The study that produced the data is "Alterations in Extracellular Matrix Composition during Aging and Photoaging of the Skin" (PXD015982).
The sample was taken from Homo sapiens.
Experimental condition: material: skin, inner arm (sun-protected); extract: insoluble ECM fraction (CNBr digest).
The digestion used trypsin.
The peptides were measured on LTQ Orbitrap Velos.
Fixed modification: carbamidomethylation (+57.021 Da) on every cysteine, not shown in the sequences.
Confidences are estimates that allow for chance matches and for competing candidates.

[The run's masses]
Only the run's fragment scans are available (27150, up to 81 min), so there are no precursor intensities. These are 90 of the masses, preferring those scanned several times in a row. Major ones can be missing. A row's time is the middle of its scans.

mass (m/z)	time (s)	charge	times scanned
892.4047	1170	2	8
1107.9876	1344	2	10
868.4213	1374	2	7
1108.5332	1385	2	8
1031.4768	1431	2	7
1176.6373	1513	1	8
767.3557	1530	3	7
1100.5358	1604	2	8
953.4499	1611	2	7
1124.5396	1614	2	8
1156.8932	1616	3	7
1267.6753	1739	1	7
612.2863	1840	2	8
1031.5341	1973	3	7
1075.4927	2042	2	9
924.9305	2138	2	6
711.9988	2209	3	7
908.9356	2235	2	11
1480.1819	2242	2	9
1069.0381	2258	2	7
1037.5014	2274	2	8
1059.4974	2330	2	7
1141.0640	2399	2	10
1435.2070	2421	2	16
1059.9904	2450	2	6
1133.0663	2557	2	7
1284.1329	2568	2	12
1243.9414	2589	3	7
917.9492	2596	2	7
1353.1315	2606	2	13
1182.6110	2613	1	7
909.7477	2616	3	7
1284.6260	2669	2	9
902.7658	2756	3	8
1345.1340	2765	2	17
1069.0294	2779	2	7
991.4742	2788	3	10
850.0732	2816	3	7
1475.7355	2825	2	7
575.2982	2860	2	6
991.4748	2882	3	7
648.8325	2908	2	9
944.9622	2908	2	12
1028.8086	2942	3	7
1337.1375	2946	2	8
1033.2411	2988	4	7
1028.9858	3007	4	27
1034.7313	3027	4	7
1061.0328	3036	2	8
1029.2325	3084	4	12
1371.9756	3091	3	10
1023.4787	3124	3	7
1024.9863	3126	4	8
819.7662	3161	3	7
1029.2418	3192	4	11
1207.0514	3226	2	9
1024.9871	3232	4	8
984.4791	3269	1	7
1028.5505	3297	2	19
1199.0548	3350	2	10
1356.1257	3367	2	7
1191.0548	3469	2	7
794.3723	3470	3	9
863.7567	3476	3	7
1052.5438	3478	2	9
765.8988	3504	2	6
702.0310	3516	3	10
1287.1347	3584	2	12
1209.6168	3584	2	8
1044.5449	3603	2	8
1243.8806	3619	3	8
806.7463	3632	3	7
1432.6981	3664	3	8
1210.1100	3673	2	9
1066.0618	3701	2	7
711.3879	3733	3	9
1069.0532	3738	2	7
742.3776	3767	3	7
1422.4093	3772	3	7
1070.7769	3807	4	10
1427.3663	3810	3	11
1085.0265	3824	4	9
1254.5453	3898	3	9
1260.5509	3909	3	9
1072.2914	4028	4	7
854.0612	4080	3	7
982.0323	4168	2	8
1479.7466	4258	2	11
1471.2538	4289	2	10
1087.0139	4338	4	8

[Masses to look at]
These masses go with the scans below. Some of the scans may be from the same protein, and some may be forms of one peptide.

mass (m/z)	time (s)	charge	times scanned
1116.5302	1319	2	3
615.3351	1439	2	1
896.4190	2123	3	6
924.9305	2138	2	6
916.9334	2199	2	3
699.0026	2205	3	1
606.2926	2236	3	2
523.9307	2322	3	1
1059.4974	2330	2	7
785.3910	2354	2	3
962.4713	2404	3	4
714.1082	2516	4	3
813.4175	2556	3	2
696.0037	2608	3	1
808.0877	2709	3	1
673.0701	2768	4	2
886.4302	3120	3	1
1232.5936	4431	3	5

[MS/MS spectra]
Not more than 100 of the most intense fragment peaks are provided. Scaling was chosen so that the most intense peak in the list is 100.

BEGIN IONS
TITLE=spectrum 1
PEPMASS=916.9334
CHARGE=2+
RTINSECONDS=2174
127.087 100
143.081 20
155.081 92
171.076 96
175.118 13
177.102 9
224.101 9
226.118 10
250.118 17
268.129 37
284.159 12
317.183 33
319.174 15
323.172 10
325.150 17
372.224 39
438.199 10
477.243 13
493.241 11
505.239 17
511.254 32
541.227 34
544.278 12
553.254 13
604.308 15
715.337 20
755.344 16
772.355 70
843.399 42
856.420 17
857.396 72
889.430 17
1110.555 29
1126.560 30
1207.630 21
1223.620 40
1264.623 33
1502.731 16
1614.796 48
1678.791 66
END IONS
Labelled peaks: a2 at 127.087, P(ox)G internal at 171.076, b2 at 155.081, y8 at 772.355, y18 at 1678.791, y9 at 843.399, b3 at 268.129, PP(ox)GESG internal at 541.227, y14 at 1264.623, y12 at 1110.555, y13 at 1207.630, y7 at 715.337, P(ox)G-CO internal at 143.081, b3-H2O at 250.118, b4 at 325.150, y5 at 505.239, y8-NH3 at 755.344, y3 at 319.174, y13++ at 604.308, y1 at 175.118, b5 at 438.199, AGP internal at 226.118
Best match: GPP(ox)GP(ox)MGPPGLAGPP(ox)GESGR, 45%; else GPP(ox)GPM(ox)GPPGLAGPP(ox)GESGR, 20%; else something unlisted, 35%
Localization is not certain.

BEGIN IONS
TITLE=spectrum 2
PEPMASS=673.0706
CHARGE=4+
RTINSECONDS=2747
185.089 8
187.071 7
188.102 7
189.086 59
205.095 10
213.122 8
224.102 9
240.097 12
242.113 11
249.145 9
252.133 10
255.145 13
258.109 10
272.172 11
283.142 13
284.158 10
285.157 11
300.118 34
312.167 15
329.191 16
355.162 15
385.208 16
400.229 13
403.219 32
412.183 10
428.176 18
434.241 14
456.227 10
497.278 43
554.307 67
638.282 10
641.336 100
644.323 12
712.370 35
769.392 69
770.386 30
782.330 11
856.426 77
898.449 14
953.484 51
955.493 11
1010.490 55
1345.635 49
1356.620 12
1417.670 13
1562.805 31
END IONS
Labelled peaks: y7 at 641.336, y10 at 856.426, y9 at 769.392, y6 at 554.307, y12 at 1010.490, y11 at 953.484, y5 at 497.278, y8 at 712.370, P(ox)GE internal at 300.118, P(ox)GEQ internal at 428.176, y3 at 329.191, y9++ at 385.208, y3-NH3 at 312.167, PP(ox)GS internal at 355.162, b10 at 898.449, QGP internal at 283.142, y2-NH3 at 255.145, y4 at 400.229, EQ-H2O internal at 240.097, y2 at 272.172, GPS internal at 242.113, b2 at 205.095, EQ internal at 258.109, GPP internal at 252.133, EQGP internal at 412.183, GPS-H2O internal at 224.102, y5++ at 249.145, GE internal at 187.071
Best match: GFSGLQGPPGPP(ox)GSP(ox)GEQGPSGASGPAGPR, 25%; else GFSGLQGPP(ox)GPPGSP(ox)GEQGPSGASGPAGPR, 5%; else GFSGLQGPP(ox)GPP(ox)GSPGEQGPSGASGPAGPR, 5%; else something unlisted, 65%
Localization is not certain.

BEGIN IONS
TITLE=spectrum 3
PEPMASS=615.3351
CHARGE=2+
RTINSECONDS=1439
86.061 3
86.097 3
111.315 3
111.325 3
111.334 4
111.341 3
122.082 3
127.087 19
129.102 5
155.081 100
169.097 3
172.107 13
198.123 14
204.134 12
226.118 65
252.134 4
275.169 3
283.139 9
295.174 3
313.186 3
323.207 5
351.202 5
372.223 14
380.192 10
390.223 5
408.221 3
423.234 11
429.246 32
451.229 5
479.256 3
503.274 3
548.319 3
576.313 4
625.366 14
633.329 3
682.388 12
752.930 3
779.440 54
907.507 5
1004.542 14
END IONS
Labelled peaks: b2 at 155.081, b3 at 226.118, y9 at 779.440, y5 at 429.246, a2 at 127.087, y7 at 625.366, y12 at 1004.542, a3 at 198.123, y4 at 372.223, y2 at 204.134, y8 at 682.388, a6 at 423.234, b5 at 380.192, GAPG internal at 283.139, y11 at 907.507, PGPV internal at 351.202, y9++ at 390.223, b6 at 451.229, y1-H2O at 129.102, PGP internal at 252.134, AP internal at 169.097, PGPVG internal at 408.221, y3 at 275.169, y7++ at 313.186
Best match: PGAPGAPGPVGPAGK, 99%

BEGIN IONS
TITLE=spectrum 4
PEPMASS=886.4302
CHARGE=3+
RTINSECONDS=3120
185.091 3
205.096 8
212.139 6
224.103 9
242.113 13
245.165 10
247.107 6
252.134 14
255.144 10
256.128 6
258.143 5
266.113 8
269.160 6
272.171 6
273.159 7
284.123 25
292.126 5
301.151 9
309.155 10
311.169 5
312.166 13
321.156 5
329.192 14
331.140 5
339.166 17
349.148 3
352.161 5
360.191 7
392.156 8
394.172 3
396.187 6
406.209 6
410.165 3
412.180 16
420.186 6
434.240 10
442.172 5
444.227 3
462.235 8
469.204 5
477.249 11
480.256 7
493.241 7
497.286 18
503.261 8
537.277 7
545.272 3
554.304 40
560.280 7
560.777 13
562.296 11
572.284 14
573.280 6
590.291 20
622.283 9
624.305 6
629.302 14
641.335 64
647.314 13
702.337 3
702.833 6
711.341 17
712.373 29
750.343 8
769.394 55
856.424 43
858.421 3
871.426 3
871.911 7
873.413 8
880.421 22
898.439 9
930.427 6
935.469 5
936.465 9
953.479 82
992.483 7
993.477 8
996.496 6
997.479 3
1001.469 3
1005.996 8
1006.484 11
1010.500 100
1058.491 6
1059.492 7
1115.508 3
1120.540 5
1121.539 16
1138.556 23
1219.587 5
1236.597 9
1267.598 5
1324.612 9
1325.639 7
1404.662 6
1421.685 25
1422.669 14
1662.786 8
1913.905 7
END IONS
Labelled peaks: y12 at 1010.500, y11 at 953.479, y7 at 641.335, y9 at 769.394, y10 at 856.424, y6 at 554.304, y8 at 712.373, PGE internal at 284.123, y16 at 1421.685, y13 at 1138.556, y20++ at 880.421, b6 at 590.291, y5 at 497.286, PPGS internal at 339.166, y16++ at 711.341, y13-NH3 at 1121.539, PGEQ internal at 412.180, y3 at 329.192, b6-H2O at 572.284, GPP internal at 252.134, b7-H2O at 629.302, y13-H2O++ at 560.777, y3-NH3 at 312.166, PGS internal at 242.113, b7 at 647.314, a6 at 562.296, y11++ at 477.249, GPPG internal at 309.155, y2-NH3 at 255.144, a5 at 434.240, PGS-H2O internal at 224.103, y15 at 1324.612, b10 at 898.439, b14 at 1236.597, y12-NH3 at 993.477, PGE-H2O internal at 266.113, y19 at 1662.786, PPGPPG internal at 503.261, y23++ at 1005.996, b5 at 462.235, b2 at 205.096, PGPPGS internal at 493.241, y20-NH3++ at 871.911, y6-NH3 at 537.277, y12-H2O at 992.483, y5-NH3 at 480.256, y22 at 1913.905, y16-NH3++ at 702.833, y2 at 272.171, PGSPG internal at 396.187, PGPPG internal at 406.209, y16-NH3 at 1404.662, y7-NH3 at 624.305, y11-H2O at 935.469, y13-H2O at 1120.540, SGL internal at 258.143, b14-NH3 at 1219.587, y14 at 1267.598, a4 at 321.156, PGEQG internal at 469.204, b4-H2O at 331.140, b3 at 292.126, SP internal at 185.091, b4 at 349.148, b5-H2O at 444.227, y16-H2O++ at 702.337, y23-NH3++ at 997.479, y20-H2O++ at 871.426
Best match: GFSGLQGPPGPPGSPGEQGPSGASGPAGPR, 99%

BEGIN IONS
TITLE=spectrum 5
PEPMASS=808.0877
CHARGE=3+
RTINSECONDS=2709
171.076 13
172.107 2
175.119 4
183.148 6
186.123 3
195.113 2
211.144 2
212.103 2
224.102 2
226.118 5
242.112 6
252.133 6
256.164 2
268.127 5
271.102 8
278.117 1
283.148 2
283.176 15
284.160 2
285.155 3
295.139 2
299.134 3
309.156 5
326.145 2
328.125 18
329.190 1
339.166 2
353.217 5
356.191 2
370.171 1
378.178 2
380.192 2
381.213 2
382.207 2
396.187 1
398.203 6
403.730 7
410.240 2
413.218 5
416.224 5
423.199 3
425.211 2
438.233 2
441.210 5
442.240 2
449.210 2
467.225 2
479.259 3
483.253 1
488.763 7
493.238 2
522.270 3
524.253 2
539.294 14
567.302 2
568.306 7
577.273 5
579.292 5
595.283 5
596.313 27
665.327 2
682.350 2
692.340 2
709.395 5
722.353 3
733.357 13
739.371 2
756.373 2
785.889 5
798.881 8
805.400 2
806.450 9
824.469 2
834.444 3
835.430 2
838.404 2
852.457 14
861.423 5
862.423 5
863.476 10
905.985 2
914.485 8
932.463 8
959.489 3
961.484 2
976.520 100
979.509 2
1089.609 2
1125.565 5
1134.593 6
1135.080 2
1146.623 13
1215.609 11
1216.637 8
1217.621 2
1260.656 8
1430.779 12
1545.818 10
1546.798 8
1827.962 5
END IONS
Labelled peaks: y10 at 976.520, y6 at 596.313, PGK internal at 283.176, y5 at 539.294, y12 at 1146.623, P(ox)G internal at 171.076, y15 at 1430.779, y9 at 863.476, y16 at 1545.818, y8 at 806.450, y13 at 1260.656, y19++ at 914.485, y10++ at 488.763, y8++ at 403.730, PGKDGL internal at 568.306, b3 at 252.133, y25++ at 1134.593, PGKD internal at 398.203, PI-CO internal at 183.148, PGS internal at 242.112, b8-H2O at 577.273, b8 at 595.283, y6-NH3 at 579.292, y25-H2O++ at 1125.565, y19 at 1827.962, b4 at 309.156, PGSAGA internal at 441.210, y7 at 709.395, GAP internal at 226.118, P(ox)GP internal at 268.127, y1 at 175.119, y10-NH3 at 959.489, GK internal at 186.123, y5-NH3 at 522.270, GLN internal at 285.155, PGS-H2O internal at 224.102, y4-NH3 at 425.211, LP(ox)GP internal at 381.213, PPGS internal at 339.166, y4 at 442.240, GLP(ox) internal at 284.160, b9 at 692.340, y11 at 1089.609, y19-NH3++ at 905.985, PI internal at 211.144, b6 at 467.225, b5-H2O at 378.178, b7 at 524.253, P(ox)GPIG internal at 438.233, PP internal at 195.113, b6-H2O at 449.210, b5 at 396.187, y3 at 329.190, PGSAG internal at 370.171
Best match: GPPGSAGAPGKDGLNGLP(ox)GPIGPP(ox)GPR, 90%

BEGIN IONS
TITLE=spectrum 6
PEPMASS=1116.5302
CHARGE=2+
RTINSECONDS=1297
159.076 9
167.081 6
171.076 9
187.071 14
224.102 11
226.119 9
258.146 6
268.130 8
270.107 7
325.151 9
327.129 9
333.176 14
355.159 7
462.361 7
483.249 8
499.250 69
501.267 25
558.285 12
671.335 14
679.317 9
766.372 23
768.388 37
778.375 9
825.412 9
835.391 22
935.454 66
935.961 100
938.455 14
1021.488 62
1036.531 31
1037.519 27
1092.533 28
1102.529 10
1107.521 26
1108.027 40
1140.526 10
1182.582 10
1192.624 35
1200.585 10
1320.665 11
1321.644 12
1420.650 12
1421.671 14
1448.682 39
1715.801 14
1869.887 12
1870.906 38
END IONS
Labelled peaks: y20-NH3++ at 935.961, y20-H2O++ at 935.454, precursor-NH3++ at 1108.027, y20-NH3 at 1870.906, y8 at 768.388, y12 at 1092.533, precursor-H2O++ at 1107.521, y5 at 501.267, y10 at 938.455, y7 at 671.335, b2 at 187.071, y3 at 333.176, y6 at 558.285, y20-H2O at 1869.887, b12 at 1140.526, y9 at 825.412, GPP(ox)G internal at 325.151, GPA internal at 226.119, b4-H2O at 327.129, a2 at 159.076, GP(ox) internal at 171.076, GPP(ox) internal at 268.130, y5-H2O at 483.249, b3-H2O at 270.107, PAGE internal at 355.159, y2-H2O at 258.146
Best match: GETGP(ox)AGRP(ox)GEVGPP(ox)GPP(ox)GPAGEK, 35%; else something unlisted, 65%

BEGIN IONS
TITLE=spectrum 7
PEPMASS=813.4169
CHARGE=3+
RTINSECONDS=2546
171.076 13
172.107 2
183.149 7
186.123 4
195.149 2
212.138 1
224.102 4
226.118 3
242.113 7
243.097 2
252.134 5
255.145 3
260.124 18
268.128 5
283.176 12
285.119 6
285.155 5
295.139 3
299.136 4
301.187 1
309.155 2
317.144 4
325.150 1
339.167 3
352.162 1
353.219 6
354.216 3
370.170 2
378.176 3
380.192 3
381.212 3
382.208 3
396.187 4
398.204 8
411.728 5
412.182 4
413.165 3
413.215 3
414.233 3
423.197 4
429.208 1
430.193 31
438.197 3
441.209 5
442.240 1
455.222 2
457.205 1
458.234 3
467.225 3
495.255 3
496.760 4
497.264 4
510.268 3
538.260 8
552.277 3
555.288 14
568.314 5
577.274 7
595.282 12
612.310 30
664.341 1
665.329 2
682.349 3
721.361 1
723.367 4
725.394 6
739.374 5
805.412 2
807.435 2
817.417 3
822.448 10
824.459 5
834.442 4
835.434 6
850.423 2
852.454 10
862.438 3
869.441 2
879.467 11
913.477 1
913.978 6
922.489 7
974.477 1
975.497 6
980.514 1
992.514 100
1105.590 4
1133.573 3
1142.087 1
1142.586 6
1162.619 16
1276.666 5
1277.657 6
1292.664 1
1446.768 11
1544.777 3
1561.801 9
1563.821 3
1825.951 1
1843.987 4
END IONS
Labelled peaks: y10 at 992.514, y6 at 612.310, y12 at 1162.619, y5 at 555.288, P(ox)G internal at 171.076, PGK internal at 283.176, b8 at 595.282, y15 at 1446.768, y9 at 879.467, y8 at 822.448, y16 at 1561.801, PGKD internal at 398.204, y5-NH3 at 538.260, PGS internal at 242.113, y19++ at 922.489, b8-H2O at 577.274, y10-NH3 at 975.497, b21++ at 913.978, y25++ at 1142.586, y7 at 725.394, P(ox)GP internal at 268.128, y13 at 1276.666, b3 at 252.134, y4-NH3 at 441.209, GLN internal at 285.155, y8++ at 411.728, y11 at 1105.590, PGS-H2O internal at 224.102, y10++ isotope at 497.264, GK internal at 186.123, b5 at 396.187, y10++ at 496.760, KDGL internal at 414.233, y25-H2O++ at 1133.573, b6 at 467.225, y16-NH3 at 1544.777, GAP internal at 226.118, LP(ox)GP internal at 381.212, PPGS internal at 339.167, y4 at 458.234, b5-H2O at 378.176, APGK internal at 354.216, y9-NH3 at 862.438, y8-NH3 at 805.412, PGKDG internal at 455.222, b4 at 309.155, PGSAG internal at 370.170, y19-H2O++ at 913.477, GPP(ox)G internal at 325.150, b12-H2O at 974.477, y19-H2O at 1825.951
Best match: GPPGSAGAPGKDGLNGLP(ox)GPIGPP(ox)GP(ox)R, 40%; else GPPGSAGAPGKDGLNGLP(ox)GPIGP(ox)P(ox)GPR, 35%; else something unlisted, 25%
Localization is not certain.

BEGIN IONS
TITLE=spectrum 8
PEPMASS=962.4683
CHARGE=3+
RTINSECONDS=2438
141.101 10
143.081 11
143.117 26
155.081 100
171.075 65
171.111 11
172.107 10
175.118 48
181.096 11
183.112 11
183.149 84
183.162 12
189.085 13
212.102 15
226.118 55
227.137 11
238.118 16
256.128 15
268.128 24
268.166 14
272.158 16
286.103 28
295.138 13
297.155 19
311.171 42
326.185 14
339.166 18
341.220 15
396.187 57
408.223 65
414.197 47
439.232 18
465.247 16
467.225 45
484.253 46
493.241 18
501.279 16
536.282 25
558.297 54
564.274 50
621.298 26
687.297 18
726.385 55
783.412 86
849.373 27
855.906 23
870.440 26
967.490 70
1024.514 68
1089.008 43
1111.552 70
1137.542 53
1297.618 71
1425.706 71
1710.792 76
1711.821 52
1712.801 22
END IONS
Labelled peaks: GP internal at 155.081, y9 at 783.412, y19 at 1710.792, y16 at 1425.706, y15 at 1297.618, y13 at 1111.552, y11 at 967.490, y12 at 1024.514, GP(ox) internal at 171.075, P(ox)GPAG internal at 396.187, y8 at 726.385, GPA internal at 226.118, y6 at 558.297, y26++ at 1137.542, y1 at 175.118, P(ox)GDK internal at 414.197, y11++ at 484.253, P(ox)GPAGA internal at 467.225, y25++ at 1089.008, b4-H2O at 311.171, P(ox)GD internal at 286.103, y10 at 870.440, a2 at 143.117, GPP(ox) internal at 268.128, y19++ at 855.906, PAGA internal at 297.155, PP(ox)GPAG internal at 493.241, P(ox)GPA internal at 339.166, y5 at 501.279, GPT-H2O internal at 238.118, b3 at 272.158, GPT internal at 256.128, IGP internal at 268.166, P(ox)I internal at 227.137, b2 at 171.111, GP(ox)-CO internal at 143.081
Best match: GLTGP(ox)IGPP(ox)GPAGAP(ox)GDKGESGPSGPAGPTGAR, 45%; else GLTGPIGP(ox)P(ox)GPAGAP(ox)GDKGESGPSGPAGPTGAR, 15%; else something unlisted, 40%
Localization is not certain.

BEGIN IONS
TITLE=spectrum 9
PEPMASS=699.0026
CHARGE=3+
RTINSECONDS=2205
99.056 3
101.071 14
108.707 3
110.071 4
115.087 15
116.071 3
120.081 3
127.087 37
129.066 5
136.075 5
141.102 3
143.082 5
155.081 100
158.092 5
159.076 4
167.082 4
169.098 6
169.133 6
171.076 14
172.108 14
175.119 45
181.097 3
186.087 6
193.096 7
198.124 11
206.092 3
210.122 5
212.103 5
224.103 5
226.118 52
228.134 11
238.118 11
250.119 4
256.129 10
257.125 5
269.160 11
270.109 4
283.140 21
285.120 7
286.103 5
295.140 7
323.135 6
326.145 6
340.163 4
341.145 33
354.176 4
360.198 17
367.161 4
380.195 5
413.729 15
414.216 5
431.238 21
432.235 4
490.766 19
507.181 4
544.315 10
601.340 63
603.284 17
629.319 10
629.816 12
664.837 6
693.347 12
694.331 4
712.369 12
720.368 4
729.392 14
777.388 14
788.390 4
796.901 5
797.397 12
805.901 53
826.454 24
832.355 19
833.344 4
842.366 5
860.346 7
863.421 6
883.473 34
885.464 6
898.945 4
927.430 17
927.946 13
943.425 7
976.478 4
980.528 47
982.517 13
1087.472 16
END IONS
Labelled peaks: -
Best match: no confident match

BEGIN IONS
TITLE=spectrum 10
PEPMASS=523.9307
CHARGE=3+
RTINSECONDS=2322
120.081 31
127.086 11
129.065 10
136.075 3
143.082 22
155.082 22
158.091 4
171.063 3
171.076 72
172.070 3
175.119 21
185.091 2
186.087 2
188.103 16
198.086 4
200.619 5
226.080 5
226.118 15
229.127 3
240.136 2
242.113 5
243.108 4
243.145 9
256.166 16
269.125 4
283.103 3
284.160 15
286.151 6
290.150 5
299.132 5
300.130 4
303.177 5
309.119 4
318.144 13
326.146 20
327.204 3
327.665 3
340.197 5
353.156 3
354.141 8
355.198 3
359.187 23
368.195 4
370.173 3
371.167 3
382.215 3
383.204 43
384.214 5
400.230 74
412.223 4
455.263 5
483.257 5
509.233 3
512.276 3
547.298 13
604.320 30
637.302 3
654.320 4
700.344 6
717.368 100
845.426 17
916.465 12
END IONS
Labelled peaks: y7 at 717.368, y4 at 400.230, P(ox)G internal at 171.076, y4-NH3 at 383.204, immonium F at 120.081, y6 at 604.320, y7++ at 359.187, PG internal at 155.082, P(ox)G-CO internal at 143.082, y1 at 175.119, y9 at 845.426, PGA internal at 226.118, P(ox)GI internal at 284.160, P(ox)GF internal at 318.144, y5 at 547.298, y10 at 916.465, PG-CO internal at 127.086, b2 at 129.065, b5-NH3 at 354.141, y7-NH3 at 700.344, y3-NH3 at 286.151, GAP(ox) internal at 242.113, b3-NH3 at 226.080, y3 at 303.177, P(ox)GIAGA internal at 483.257, y4++ at 200.619, y1-NH3 at 158.091, b3 at 243.108, b4 at 300.130, b8 at 654.320, AP(ox)GI internal at 355.198, b4-NH3 at 283.103, NG internal at 172.070, b5-H2O at 353.156, b5 at 371.167, y2-NH3 at 229.127, AP(ox) internal at 185.091, AN internal at 186.087
Best match: GANGAP(ox)GIAGAP(ox)GFPGAR, 70%; else something unlisted, 30%

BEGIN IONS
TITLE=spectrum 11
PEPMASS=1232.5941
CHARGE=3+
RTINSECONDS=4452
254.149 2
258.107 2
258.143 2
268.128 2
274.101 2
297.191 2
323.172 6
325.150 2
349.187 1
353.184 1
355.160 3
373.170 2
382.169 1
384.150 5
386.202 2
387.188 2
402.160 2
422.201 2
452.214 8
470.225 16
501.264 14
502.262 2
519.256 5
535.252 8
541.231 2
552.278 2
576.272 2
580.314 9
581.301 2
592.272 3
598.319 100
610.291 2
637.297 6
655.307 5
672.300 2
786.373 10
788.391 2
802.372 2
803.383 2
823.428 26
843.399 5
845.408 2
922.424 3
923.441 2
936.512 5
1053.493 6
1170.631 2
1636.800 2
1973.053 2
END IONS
Labelled peaks: y5 at 598.319, y7 at 823.428, y4 at 501.264, y5-H2O at 580.314, PPQE internal at 452.214, P(ox)P(ox)GPPG internal at 535.252, PQP internal at 323.172, b8-H2O at 637.297, b5-H2O at 384.150, y8 at 936.512, P(ox)GPPGP internal at 519.256, b8 at 655.307, b11 at 922.424, PQE internal at 355.160, y14 at 1636.800, y15-H2O++ at 845.408, GPP(ox)G internal at 325.150, y2-H2O at 258.143, b5 at 402.160, y5-NH3 at 581.301, P(ox)GPPG internal at 422.201, GPV internal at 254.149, GPP(ox) internal at 268.128, y3-H2O at 386.202, QE internal at 258.107, b3 at 274.101, y3-NH3 at 387.188, PPGP internal at 349.187, PPSA internal at 353.184
Best match: TGDAGPVGPP(ox)GP(ox)P(ox)GPPGPPGPPSAGFDFSFLPQPPQEK, 10%; else TGDAGPVGP(ox)PGPP(ox)GPP(ox)GPPGPPSAGFDFSFLPQPPQEK, 10%; else TGDAGPVGP(ox)PGPP(ox)GPPGPP(ox)GPPSAGFDFSFLPQPPQEK, 10%; else something unlisted, 70%
Localization is not certain.

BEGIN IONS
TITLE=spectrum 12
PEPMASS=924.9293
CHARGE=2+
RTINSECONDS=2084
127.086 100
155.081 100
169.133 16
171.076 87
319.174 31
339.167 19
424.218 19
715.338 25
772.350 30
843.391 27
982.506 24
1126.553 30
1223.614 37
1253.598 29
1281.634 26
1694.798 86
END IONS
Labelled peaks: b2 at 155.081, a2 at 127.086, P(ox)G internal at 171.076, y18 at 1694.798, y13 at 1223.614, y3 at 319.174, y12 at 1126.553, y8 at 772.350, y9 at 843.391, y7 at 715.338, AGPP(ox) internal at 339.167
Best match: GPP(ox)GPM(ox)GPP(ox)GLAGPP(ox)GESGR, 20%; else GPP(ox)GP(ox)MGPP(ox)GLAGPP(ox)GESGR, 10%; else something unlisted, 70%
Localization is not certain.

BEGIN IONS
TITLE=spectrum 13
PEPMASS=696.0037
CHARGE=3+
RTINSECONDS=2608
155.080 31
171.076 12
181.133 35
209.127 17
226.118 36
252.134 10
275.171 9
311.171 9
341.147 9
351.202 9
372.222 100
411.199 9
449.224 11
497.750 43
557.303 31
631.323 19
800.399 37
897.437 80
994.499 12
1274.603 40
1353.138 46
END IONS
Labelled peaks: y4 at 372.222, y10 at 897.437, y11++ at 497.750, y9 at 800.399, QP internal at 226.118, PG internal at 155.080, y6 at 557.303, y11 at 994.499, y10++ at 449.224, PGP internal at 252.134, b4 at 341.147, y3 at 275.171
Best match: GEPGPPGPAGFAGPPGADGQPGAK, 90%

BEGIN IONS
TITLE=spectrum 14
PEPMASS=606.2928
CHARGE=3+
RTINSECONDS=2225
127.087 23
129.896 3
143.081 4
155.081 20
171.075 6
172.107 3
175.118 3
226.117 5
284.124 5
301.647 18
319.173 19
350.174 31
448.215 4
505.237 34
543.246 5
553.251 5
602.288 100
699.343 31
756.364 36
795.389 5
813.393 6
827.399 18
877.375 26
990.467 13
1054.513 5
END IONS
Labelled peaks: y6 at 602.288, y8 at 756.364, y5 at 505.237, y7 at 699.343, y7++ at 350.174, b10 at 877.375, a2 at 127.087, b2 at 155.081, y3 at 319.173, y6++ at 301.647, y9 at 827.399, b11 at 990.467, P(ox)G internal at 171.075, AGP internal at 226.117, b6 at 553.251, PGE internal at 284.124, y4 at 448.215, P(ox)G-CO internal at 143.081, y1 at 175.118
Best match: GPP(ox)GPMGPP(ox)GLAGPPGESGR, 45%; else GPPGPM(ox)GPP(ox)GLAGPPGESGR, 5%; else something unlisted, 50%
Localization is not certain.

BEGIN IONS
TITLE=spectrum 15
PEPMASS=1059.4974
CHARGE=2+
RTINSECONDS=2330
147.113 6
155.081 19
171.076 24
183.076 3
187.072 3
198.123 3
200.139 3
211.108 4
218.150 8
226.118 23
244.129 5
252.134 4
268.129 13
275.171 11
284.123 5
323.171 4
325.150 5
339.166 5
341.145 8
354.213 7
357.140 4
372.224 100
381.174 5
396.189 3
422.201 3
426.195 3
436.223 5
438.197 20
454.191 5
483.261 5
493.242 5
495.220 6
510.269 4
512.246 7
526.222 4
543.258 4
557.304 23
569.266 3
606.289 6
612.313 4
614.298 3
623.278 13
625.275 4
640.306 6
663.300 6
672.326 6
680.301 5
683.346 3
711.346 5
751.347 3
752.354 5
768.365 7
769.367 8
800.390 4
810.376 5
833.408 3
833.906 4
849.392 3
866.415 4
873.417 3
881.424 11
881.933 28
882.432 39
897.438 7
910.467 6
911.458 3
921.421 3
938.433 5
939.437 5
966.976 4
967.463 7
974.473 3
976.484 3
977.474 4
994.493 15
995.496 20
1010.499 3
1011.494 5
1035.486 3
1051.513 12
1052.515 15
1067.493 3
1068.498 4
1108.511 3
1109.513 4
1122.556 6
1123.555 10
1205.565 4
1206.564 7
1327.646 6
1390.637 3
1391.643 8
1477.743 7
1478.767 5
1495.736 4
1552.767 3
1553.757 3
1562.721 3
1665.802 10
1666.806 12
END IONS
Relative to scan 13, the neutral mass is about 31.99 Da heavier. The peaks in common include that scan's y3, y4, y6, y9, y10 and y11.
Labelled peaks: y4 at 372.224, y6 at 557.304, GPA internal at 226.118, P(ox)GPP(ox)G internal at 438.197, y11 at 994.493, y12 isotope at 1052.515, P(ox)GP internal at 268.129, y12 at 1051.513, y3 at 275.171, y20++ at 881.424, y2 at 218.150, PGAD internal at 341.145, y10 at 897.438, y4-H2O at 354.213, y7 at 672.326, y1 at 147.113, PPGADG internal at 495.220, y13 at 1122.556, P(ox)GPA internal at 339.166, GPP(ox)G internal at 325.150, y5-NH3 at 483.261, P(ox)GPP(ox) internal at 381.174, PP(ox)GPAG internal at 493.242, b5 at 454.191, AGPP internal at 323.171, PGADGQ internal at 526.222, P(ox)GPAGF internal at 543.258, GPP internal at 252.134, y11-NH3 at 977.474, y9 at 800.390, b4 at 357.140, a5 at 426.195, y11-H2O at 976.484, P(ox)GPAG internal at 396.189, y2-H2O at 200.139, b2 at 187.072
Best match: GEP(ox)GPP(ox)GPAGFAGPPGADGQPGAK, 55%; else GEPGPP(ox)GP(ox)AGFAGPPGADGQPGAK, 10%; else GEPGP(ox)P(ox)GPAGFAGPPGADGQPGAK, 5%; else something unlisted, 30%
Localization is not certain.

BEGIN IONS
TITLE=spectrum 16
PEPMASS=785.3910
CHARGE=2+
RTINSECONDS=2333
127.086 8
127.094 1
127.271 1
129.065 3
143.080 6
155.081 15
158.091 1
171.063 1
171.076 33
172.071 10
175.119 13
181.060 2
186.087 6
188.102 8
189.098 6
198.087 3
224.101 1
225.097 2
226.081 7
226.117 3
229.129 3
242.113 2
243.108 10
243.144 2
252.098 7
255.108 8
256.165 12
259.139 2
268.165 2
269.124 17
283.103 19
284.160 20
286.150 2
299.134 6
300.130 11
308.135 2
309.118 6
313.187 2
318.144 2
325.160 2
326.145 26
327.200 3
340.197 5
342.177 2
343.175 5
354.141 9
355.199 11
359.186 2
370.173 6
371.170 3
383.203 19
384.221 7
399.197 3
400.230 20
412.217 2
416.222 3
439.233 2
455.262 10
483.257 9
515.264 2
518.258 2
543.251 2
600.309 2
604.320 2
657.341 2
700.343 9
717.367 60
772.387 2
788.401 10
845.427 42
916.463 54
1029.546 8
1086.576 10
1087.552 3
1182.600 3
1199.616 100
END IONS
Labelled peaks: y13 at 1199.616, y7 at 717.367, y10 at 916.463, y9 at 845.427, P(ox)G internal at 171.076, P(ox)GI internal at 284.160, y4 at 400.230, b4-NH3 at 283.103, y4-NH3 at 383.203, PG internal at 155.081, y1 at 175.119, b4 at 300.130, AP(ox)GI internal at 355.199, y12 at 1086.576, NG internal at 172.071, b3 at 243.108, y8 at 788.401, y7-NH3 at 700.343, P(ox)GIAGA internal at 483.257, b5-NH3 at 354.141, y11 at 1029.546, PG-CO internal at 127.086, b3-NH3 at 226.081, GAP(ox)G internal at 299.134, P(ox)G-CO internal at 143.080, AN internal at 186.087, a5 at 343.175, b2 at 129.065, b5 at 371.170, PGA internal at 226.117, y2-NH3 at 229.129, y6 at 604.320, b3-H2O at 225.097, GAP(ox) internal at 242.113, P(ox)GIAG internal at 412.217, y13++ at 600.309, IAGA internal at 313.187, y3-NH3 at 286.150, P(ox)GF internal at 318.144, y1-NH3 at 158.091
Best match: GANGAP(ox)GIAGAP(ox)GFPGAR, 75%; else something unlisted, 25%

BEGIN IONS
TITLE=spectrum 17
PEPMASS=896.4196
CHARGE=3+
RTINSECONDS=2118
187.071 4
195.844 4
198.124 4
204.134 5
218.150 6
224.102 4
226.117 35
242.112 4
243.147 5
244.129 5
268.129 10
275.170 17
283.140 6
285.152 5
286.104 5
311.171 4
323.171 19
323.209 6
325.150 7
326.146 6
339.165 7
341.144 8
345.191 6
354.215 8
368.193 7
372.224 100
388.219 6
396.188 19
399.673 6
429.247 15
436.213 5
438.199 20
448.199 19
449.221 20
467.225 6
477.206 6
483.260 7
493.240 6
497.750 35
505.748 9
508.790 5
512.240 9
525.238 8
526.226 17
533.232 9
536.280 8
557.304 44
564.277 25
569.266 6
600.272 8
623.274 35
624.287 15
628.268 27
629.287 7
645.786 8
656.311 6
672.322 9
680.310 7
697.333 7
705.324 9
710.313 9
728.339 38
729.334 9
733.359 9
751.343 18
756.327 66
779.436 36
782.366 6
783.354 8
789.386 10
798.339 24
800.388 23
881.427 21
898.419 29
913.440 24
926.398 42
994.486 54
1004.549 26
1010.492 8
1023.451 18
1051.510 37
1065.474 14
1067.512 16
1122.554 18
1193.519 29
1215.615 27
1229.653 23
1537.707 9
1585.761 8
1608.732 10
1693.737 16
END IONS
Labelled peaks: y4 at 372.224, b8 at 756.327, y11 at 994.486, y6 at 557.304, b10 at 926.398, y12 at 1051.510, y11++ at 497.750, QP internal at 226.117, b13 at 1193.519, P(ox)GDRGE internal at 628.268, y9 at 800.388, y20++ at 881.427, P(ox)GPP(ox)G internal at 438.199, y10++ at 449.221, AGPP internal at 323.171, P(ox)GPAG internal at 396.188, b11 at 1023.451, y13 at 1122.554, y3 at 275.170, PGADGQ internal at 526.226, b19 at 1693.737, P(ox)GP internal at 268.129, y7 at 672.322, y4-H2O at 354.215, b14++ at 645.786, b17++ at 783.354, PGAD internal at 341.144, P(ox)GPA internal at 339.165, y5-NH3 at 483.260, GPP(ox)G internal at 325.150, y2 at 218.150, GQP internal at 283.140, y9-H2O at 782.366, PP(ox)GPAG internal at 493.240, P(ox)GD internal at 286.104, GE internal at 187.071, b3-H2O at 224.102, b3 at 242.112, QP-CO internal at 198.124
Best match: GAP(ox)GDRGEP(ox)GPP(ox)GPAGFAGPPGADGQPGAK, 45%; else something unlisted, 55%

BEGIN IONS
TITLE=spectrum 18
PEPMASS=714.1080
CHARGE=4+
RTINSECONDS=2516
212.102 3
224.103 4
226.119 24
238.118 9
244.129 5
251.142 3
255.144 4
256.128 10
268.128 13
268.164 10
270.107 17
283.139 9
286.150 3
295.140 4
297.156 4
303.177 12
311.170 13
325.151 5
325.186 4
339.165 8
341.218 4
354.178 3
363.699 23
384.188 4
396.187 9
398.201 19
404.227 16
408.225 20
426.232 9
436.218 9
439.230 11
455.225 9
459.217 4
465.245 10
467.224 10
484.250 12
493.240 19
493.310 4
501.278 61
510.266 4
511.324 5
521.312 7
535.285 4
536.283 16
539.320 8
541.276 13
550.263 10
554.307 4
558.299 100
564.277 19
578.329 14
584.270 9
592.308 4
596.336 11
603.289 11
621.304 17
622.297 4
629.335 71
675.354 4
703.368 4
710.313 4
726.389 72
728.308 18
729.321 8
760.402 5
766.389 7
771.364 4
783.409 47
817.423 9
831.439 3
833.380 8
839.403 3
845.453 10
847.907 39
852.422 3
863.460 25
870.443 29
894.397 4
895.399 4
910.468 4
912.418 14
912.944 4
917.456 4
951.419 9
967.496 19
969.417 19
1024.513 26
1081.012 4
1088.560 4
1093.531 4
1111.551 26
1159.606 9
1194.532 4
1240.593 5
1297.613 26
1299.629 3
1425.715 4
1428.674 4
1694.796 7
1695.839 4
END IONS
Labelled peaks: y6 at 558.299, y8 at 726.389, y7 at 629.335, y5 at 501.278, y9 at 783.409, y19++ at 847.907, y10 at 870.443, y13 at 1111.551, y15 at 1297.613, y12 at 1024.513, b10 at 863.460, GPA internal at 226.119, y8++ at 363.699, b5-H2O at 408.225, PP(ox)GPAG internal at 493.240, y11 at 967.496, PGDK internal at 398.201, PGD internal at 270.107, y4 at 404.227, b7-H2O at 578.329, GPP(ox) internal at 268.128, b4-H2O at 311.170, y6-NH3 at 541.276, y11++ at 484.250, y3 at 303.177, b7 at 596.336, GPI internal at 268.164, TGP internal at 256.128, P(ox)GPAGA internal at 467.224, b10-H2O at 845.453, GPAG internal at 283.139, TGP-H2O internal at 238.118, b14 at 1159.606, PP(ox)GPA internal at 436.218, PGDKG internal at 455.225, P(ox)GPAG internal at 396.187, PGDKGE internal at 584.270, b5 at 426.232, b6 at 539.320, P(ox)GPA internal at 339.165, y19 at 1694.796, y9-NH3 at 766.389, b6-H2O at 521.312, a6 at 511.324, DK internal at 244.129, y14 at 1240.593, GPP(ox)G internal at 325.151, y25++ at 1081.012, y13-H2O at 1093.531, PIGPP(ox)G internal at 535.285, GPIG internal at 325.186, y16 at 1425.715, PAGA internal at 297.156, b13 at 1088.560, y3-NH3 at 286.150, y5++ at 251.142, y10-H2O at 852.422, y19-NH3++ at 839.403
Best match: GLTGPIGPP(ox)GPAGAPGDKGESGPSGPAGPTGAR, 70%; else something unlisted, 30%

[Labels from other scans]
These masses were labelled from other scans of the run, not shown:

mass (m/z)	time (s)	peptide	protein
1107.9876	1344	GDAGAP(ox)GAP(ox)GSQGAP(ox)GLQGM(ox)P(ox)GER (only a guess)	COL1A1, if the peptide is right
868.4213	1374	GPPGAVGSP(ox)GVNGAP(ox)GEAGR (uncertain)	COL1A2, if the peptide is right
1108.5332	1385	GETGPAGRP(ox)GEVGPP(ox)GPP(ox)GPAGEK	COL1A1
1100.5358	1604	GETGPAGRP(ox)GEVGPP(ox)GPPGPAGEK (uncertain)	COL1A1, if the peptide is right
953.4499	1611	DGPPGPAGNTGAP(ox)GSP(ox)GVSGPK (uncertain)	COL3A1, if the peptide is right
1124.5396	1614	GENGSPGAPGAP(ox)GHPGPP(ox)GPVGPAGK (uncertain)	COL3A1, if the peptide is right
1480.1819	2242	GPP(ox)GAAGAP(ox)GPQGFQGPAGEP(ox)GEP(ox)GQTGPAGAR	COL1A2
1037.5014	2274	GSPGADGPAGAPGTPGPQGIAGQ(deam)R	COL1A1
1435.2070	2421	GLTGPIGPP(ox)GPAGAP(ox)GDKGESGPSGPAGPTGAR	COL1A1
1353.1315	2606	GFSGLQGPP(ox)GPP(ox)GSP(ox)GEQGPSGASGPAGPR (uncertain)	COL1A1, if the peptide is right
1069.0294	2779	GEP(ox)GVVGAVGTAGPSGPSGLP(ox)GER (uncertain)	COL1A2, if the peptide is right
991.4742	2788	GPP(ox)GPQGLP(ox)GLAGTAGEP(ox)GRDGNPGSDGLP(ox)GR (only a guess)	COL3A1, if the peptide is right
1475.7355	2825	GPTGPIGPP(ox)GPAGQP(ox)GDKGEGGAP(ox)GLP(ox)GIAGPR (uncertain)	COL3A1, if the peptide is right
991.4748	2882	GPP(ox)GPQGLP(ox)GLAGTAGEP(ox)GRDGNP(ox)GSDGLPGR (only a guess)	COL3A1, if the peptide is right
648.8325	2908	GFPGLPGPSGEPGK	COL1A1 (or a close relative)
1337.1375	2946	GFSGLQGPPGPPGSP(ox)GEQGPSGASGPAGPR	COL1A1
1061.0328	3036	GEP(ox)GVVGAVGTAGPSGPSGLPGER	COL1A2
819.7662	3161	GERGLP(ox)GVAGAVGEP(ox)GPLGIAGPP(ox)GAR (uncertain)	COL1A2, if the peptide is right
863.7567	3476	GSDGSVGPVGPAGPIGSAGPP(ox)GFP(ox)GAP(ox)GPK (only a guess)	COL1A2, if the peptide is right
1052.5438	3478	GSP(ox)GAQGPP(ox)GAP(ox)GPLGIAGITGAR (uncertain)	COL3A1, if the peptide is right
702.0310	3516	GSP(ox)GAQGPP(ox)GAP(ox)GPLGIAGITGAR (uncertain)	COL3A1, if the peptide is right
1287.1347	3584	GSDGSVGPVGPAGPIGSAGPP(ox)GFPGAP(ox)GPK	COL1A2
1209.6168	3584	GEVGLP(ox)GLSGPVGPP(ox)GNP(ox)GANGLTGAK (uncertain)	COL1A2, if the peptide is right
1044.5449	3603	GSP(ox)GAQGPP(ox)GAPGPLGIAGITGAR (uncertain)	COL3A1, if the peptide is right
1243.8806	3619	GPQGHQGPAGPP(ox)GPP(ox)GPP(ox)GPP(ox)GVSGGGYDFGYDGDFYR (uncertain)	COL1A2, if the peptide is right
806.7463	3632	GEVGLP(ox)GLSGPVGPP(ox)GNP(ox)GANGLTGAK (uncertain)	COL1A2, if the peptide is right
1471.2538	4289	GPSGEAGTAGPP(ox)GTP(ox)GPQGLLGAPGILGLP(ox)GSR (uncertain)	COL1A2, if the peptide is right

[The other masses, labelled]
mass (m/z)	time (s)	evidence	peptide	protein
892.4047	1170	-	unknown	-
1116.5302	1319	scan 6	GETGP(ox)AGRP(ox)GEVGPP(ox)GPP(ox)GPAGEK (only a guess)	COL1A1, if the peptide is right
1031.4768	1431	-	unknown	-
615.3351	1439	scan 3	PGAPGAPGPVGPAGK	COL1A1
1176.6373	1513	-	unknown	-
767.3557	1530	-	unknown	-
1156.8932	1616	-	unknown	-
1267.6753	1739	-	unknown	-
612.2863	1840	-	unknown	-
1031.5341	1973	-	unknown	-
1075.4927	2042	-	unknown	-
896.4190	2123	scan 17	GAP(ox)GDRGEP(ox)GPP(ox)GPAGFAGPPGADGQPGAK (only a guess)	COL1A1, if the peptide is right
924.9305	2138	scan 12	GPP(ox)GPM(ox)GPP(ox)GLAGPP(ox)GESGR (only a guess)	COL1A1, if the peptide is right
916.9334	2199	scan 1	GPP(ox)GP(ox)MGPPGLAGPP(ox)GESGR (only a guess)	COL1A1, if the peptide is right
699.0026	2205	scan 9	unknown	-
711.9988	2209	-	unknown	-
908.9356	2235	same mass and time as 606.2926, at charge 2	GPP(ox)GPMGPP(ox)GLAGPPGESGR (only a guess)	COL1A1, if the peptide is right
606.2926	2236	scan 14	GPP(ox)GPMGPP(ox)GLAGPPGESGR (only a guess)	COL1A1, if the peptide is right
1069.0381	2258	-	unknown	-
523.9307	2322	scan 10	GANGAP(ox)GIAGAP(ox)GFPGAR (uncertain)	COL1A1, if the peptide is right
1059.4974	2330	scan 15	GEP(ox)GPP(ox)GPAGFAGPPGADGQPGAK (uncertain)	COL1A1, if the peptide is right
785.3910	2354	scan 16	GANGAP(ox)GIAGAP(ox)GFPGAR (uncertain)	COL1A1, if the peptide is right
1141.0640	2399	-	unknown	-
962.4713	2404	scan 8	GLTGP(ox)IGPP(ox)GPAGAP(ox)GDKGESGPSGPAGPTGAR (only a guess)	COL1A1, if the peptide is right
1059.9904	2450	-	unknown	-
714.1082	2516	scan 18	GLTGPIGPP(ox)GPAGAPGDKGESGPSGPAGPTGAR (uncertain)	COL1A1, if the peptide is right
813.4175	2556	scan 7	GPPGSAGAPGKDGLNGLP(ox)GPIGPP(ox)GP(ox)R (only a guess)	COL1A1, if the peptide is right
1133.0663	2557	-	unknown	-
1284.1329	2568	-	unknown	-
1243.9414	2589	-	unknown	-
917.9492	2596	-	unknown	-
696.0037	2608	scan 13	GEPGPPGPAGFAGPPGADGQPGAK	COL1A1
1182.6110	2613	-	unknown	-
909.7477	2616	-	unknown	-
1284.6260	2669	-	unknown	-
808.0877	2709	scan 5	GPPGSAGAPGKDGLNGLP(ox)GPIGPP(ox)GPR	COL1A1
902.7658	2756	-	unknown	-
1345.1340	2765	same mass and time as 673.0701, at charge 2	GFSGLQGPPGPP(ox)GSP(ox)GEQGPSGASGPAGPR (only a guess)	COL1A1, if the peptide is right
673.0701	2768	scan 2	GFSGLQGPPGPP(ox)GSP(ox)GEQGPSGASGPAGPR (only a guess)	COL1A1, if the peptide is right
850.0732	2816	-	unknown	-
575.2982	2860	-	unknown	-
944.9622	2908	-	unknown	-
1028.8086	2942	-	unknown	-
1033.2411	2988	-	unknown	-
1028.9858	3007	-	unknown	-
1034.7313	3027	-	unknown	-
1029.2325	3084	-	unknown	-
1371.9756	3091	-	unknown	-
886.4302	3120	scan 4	GFSGLQGPPGPPGSPGEQGPSGASGPAGPR	COL1A1
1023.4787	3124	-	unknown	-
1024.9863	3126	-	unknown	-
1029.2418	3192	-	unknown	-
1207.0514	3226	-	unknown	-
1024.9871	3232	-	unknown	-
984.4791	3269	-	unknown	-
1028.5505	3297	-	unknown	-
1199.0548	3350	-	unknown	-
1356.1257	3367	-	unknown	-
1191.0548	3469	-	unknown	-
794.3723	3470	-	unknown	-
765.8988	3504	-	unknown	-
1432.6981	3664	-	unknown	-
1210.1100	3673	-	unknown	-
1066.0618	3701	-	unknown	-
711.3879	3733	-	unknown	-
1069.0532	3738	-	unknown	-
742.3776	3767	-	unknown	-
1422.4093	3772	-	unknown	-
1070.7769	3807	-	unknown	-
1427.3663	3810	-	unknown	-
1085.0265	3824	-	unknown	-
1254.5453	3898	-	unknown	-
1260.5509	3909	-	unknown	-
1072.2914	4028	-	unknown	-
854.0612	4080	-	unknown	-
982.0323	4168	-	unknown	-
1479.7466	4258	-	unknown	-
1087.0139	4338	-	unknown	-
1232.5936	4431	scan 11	TGDAGPVGPP(ox)GP(ox)P(ox)GPPGPPGPPSAGFDFSFLPQPPQEK (only a guess)	COL1A1, if the peptide is right

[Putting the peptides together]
- Scans 3, 4, 5 and 13: 4 peptides of Collagen alpha-1(I) chain (COL1A1, P02452). These scans cover residues 803-826, 1048-1062 and 1112-1168 of its 1464 residues. Scans 1, 2, 6, 7, 8, 10, 11, 12, 14, 15, 16, 17 and 18 may belong here too.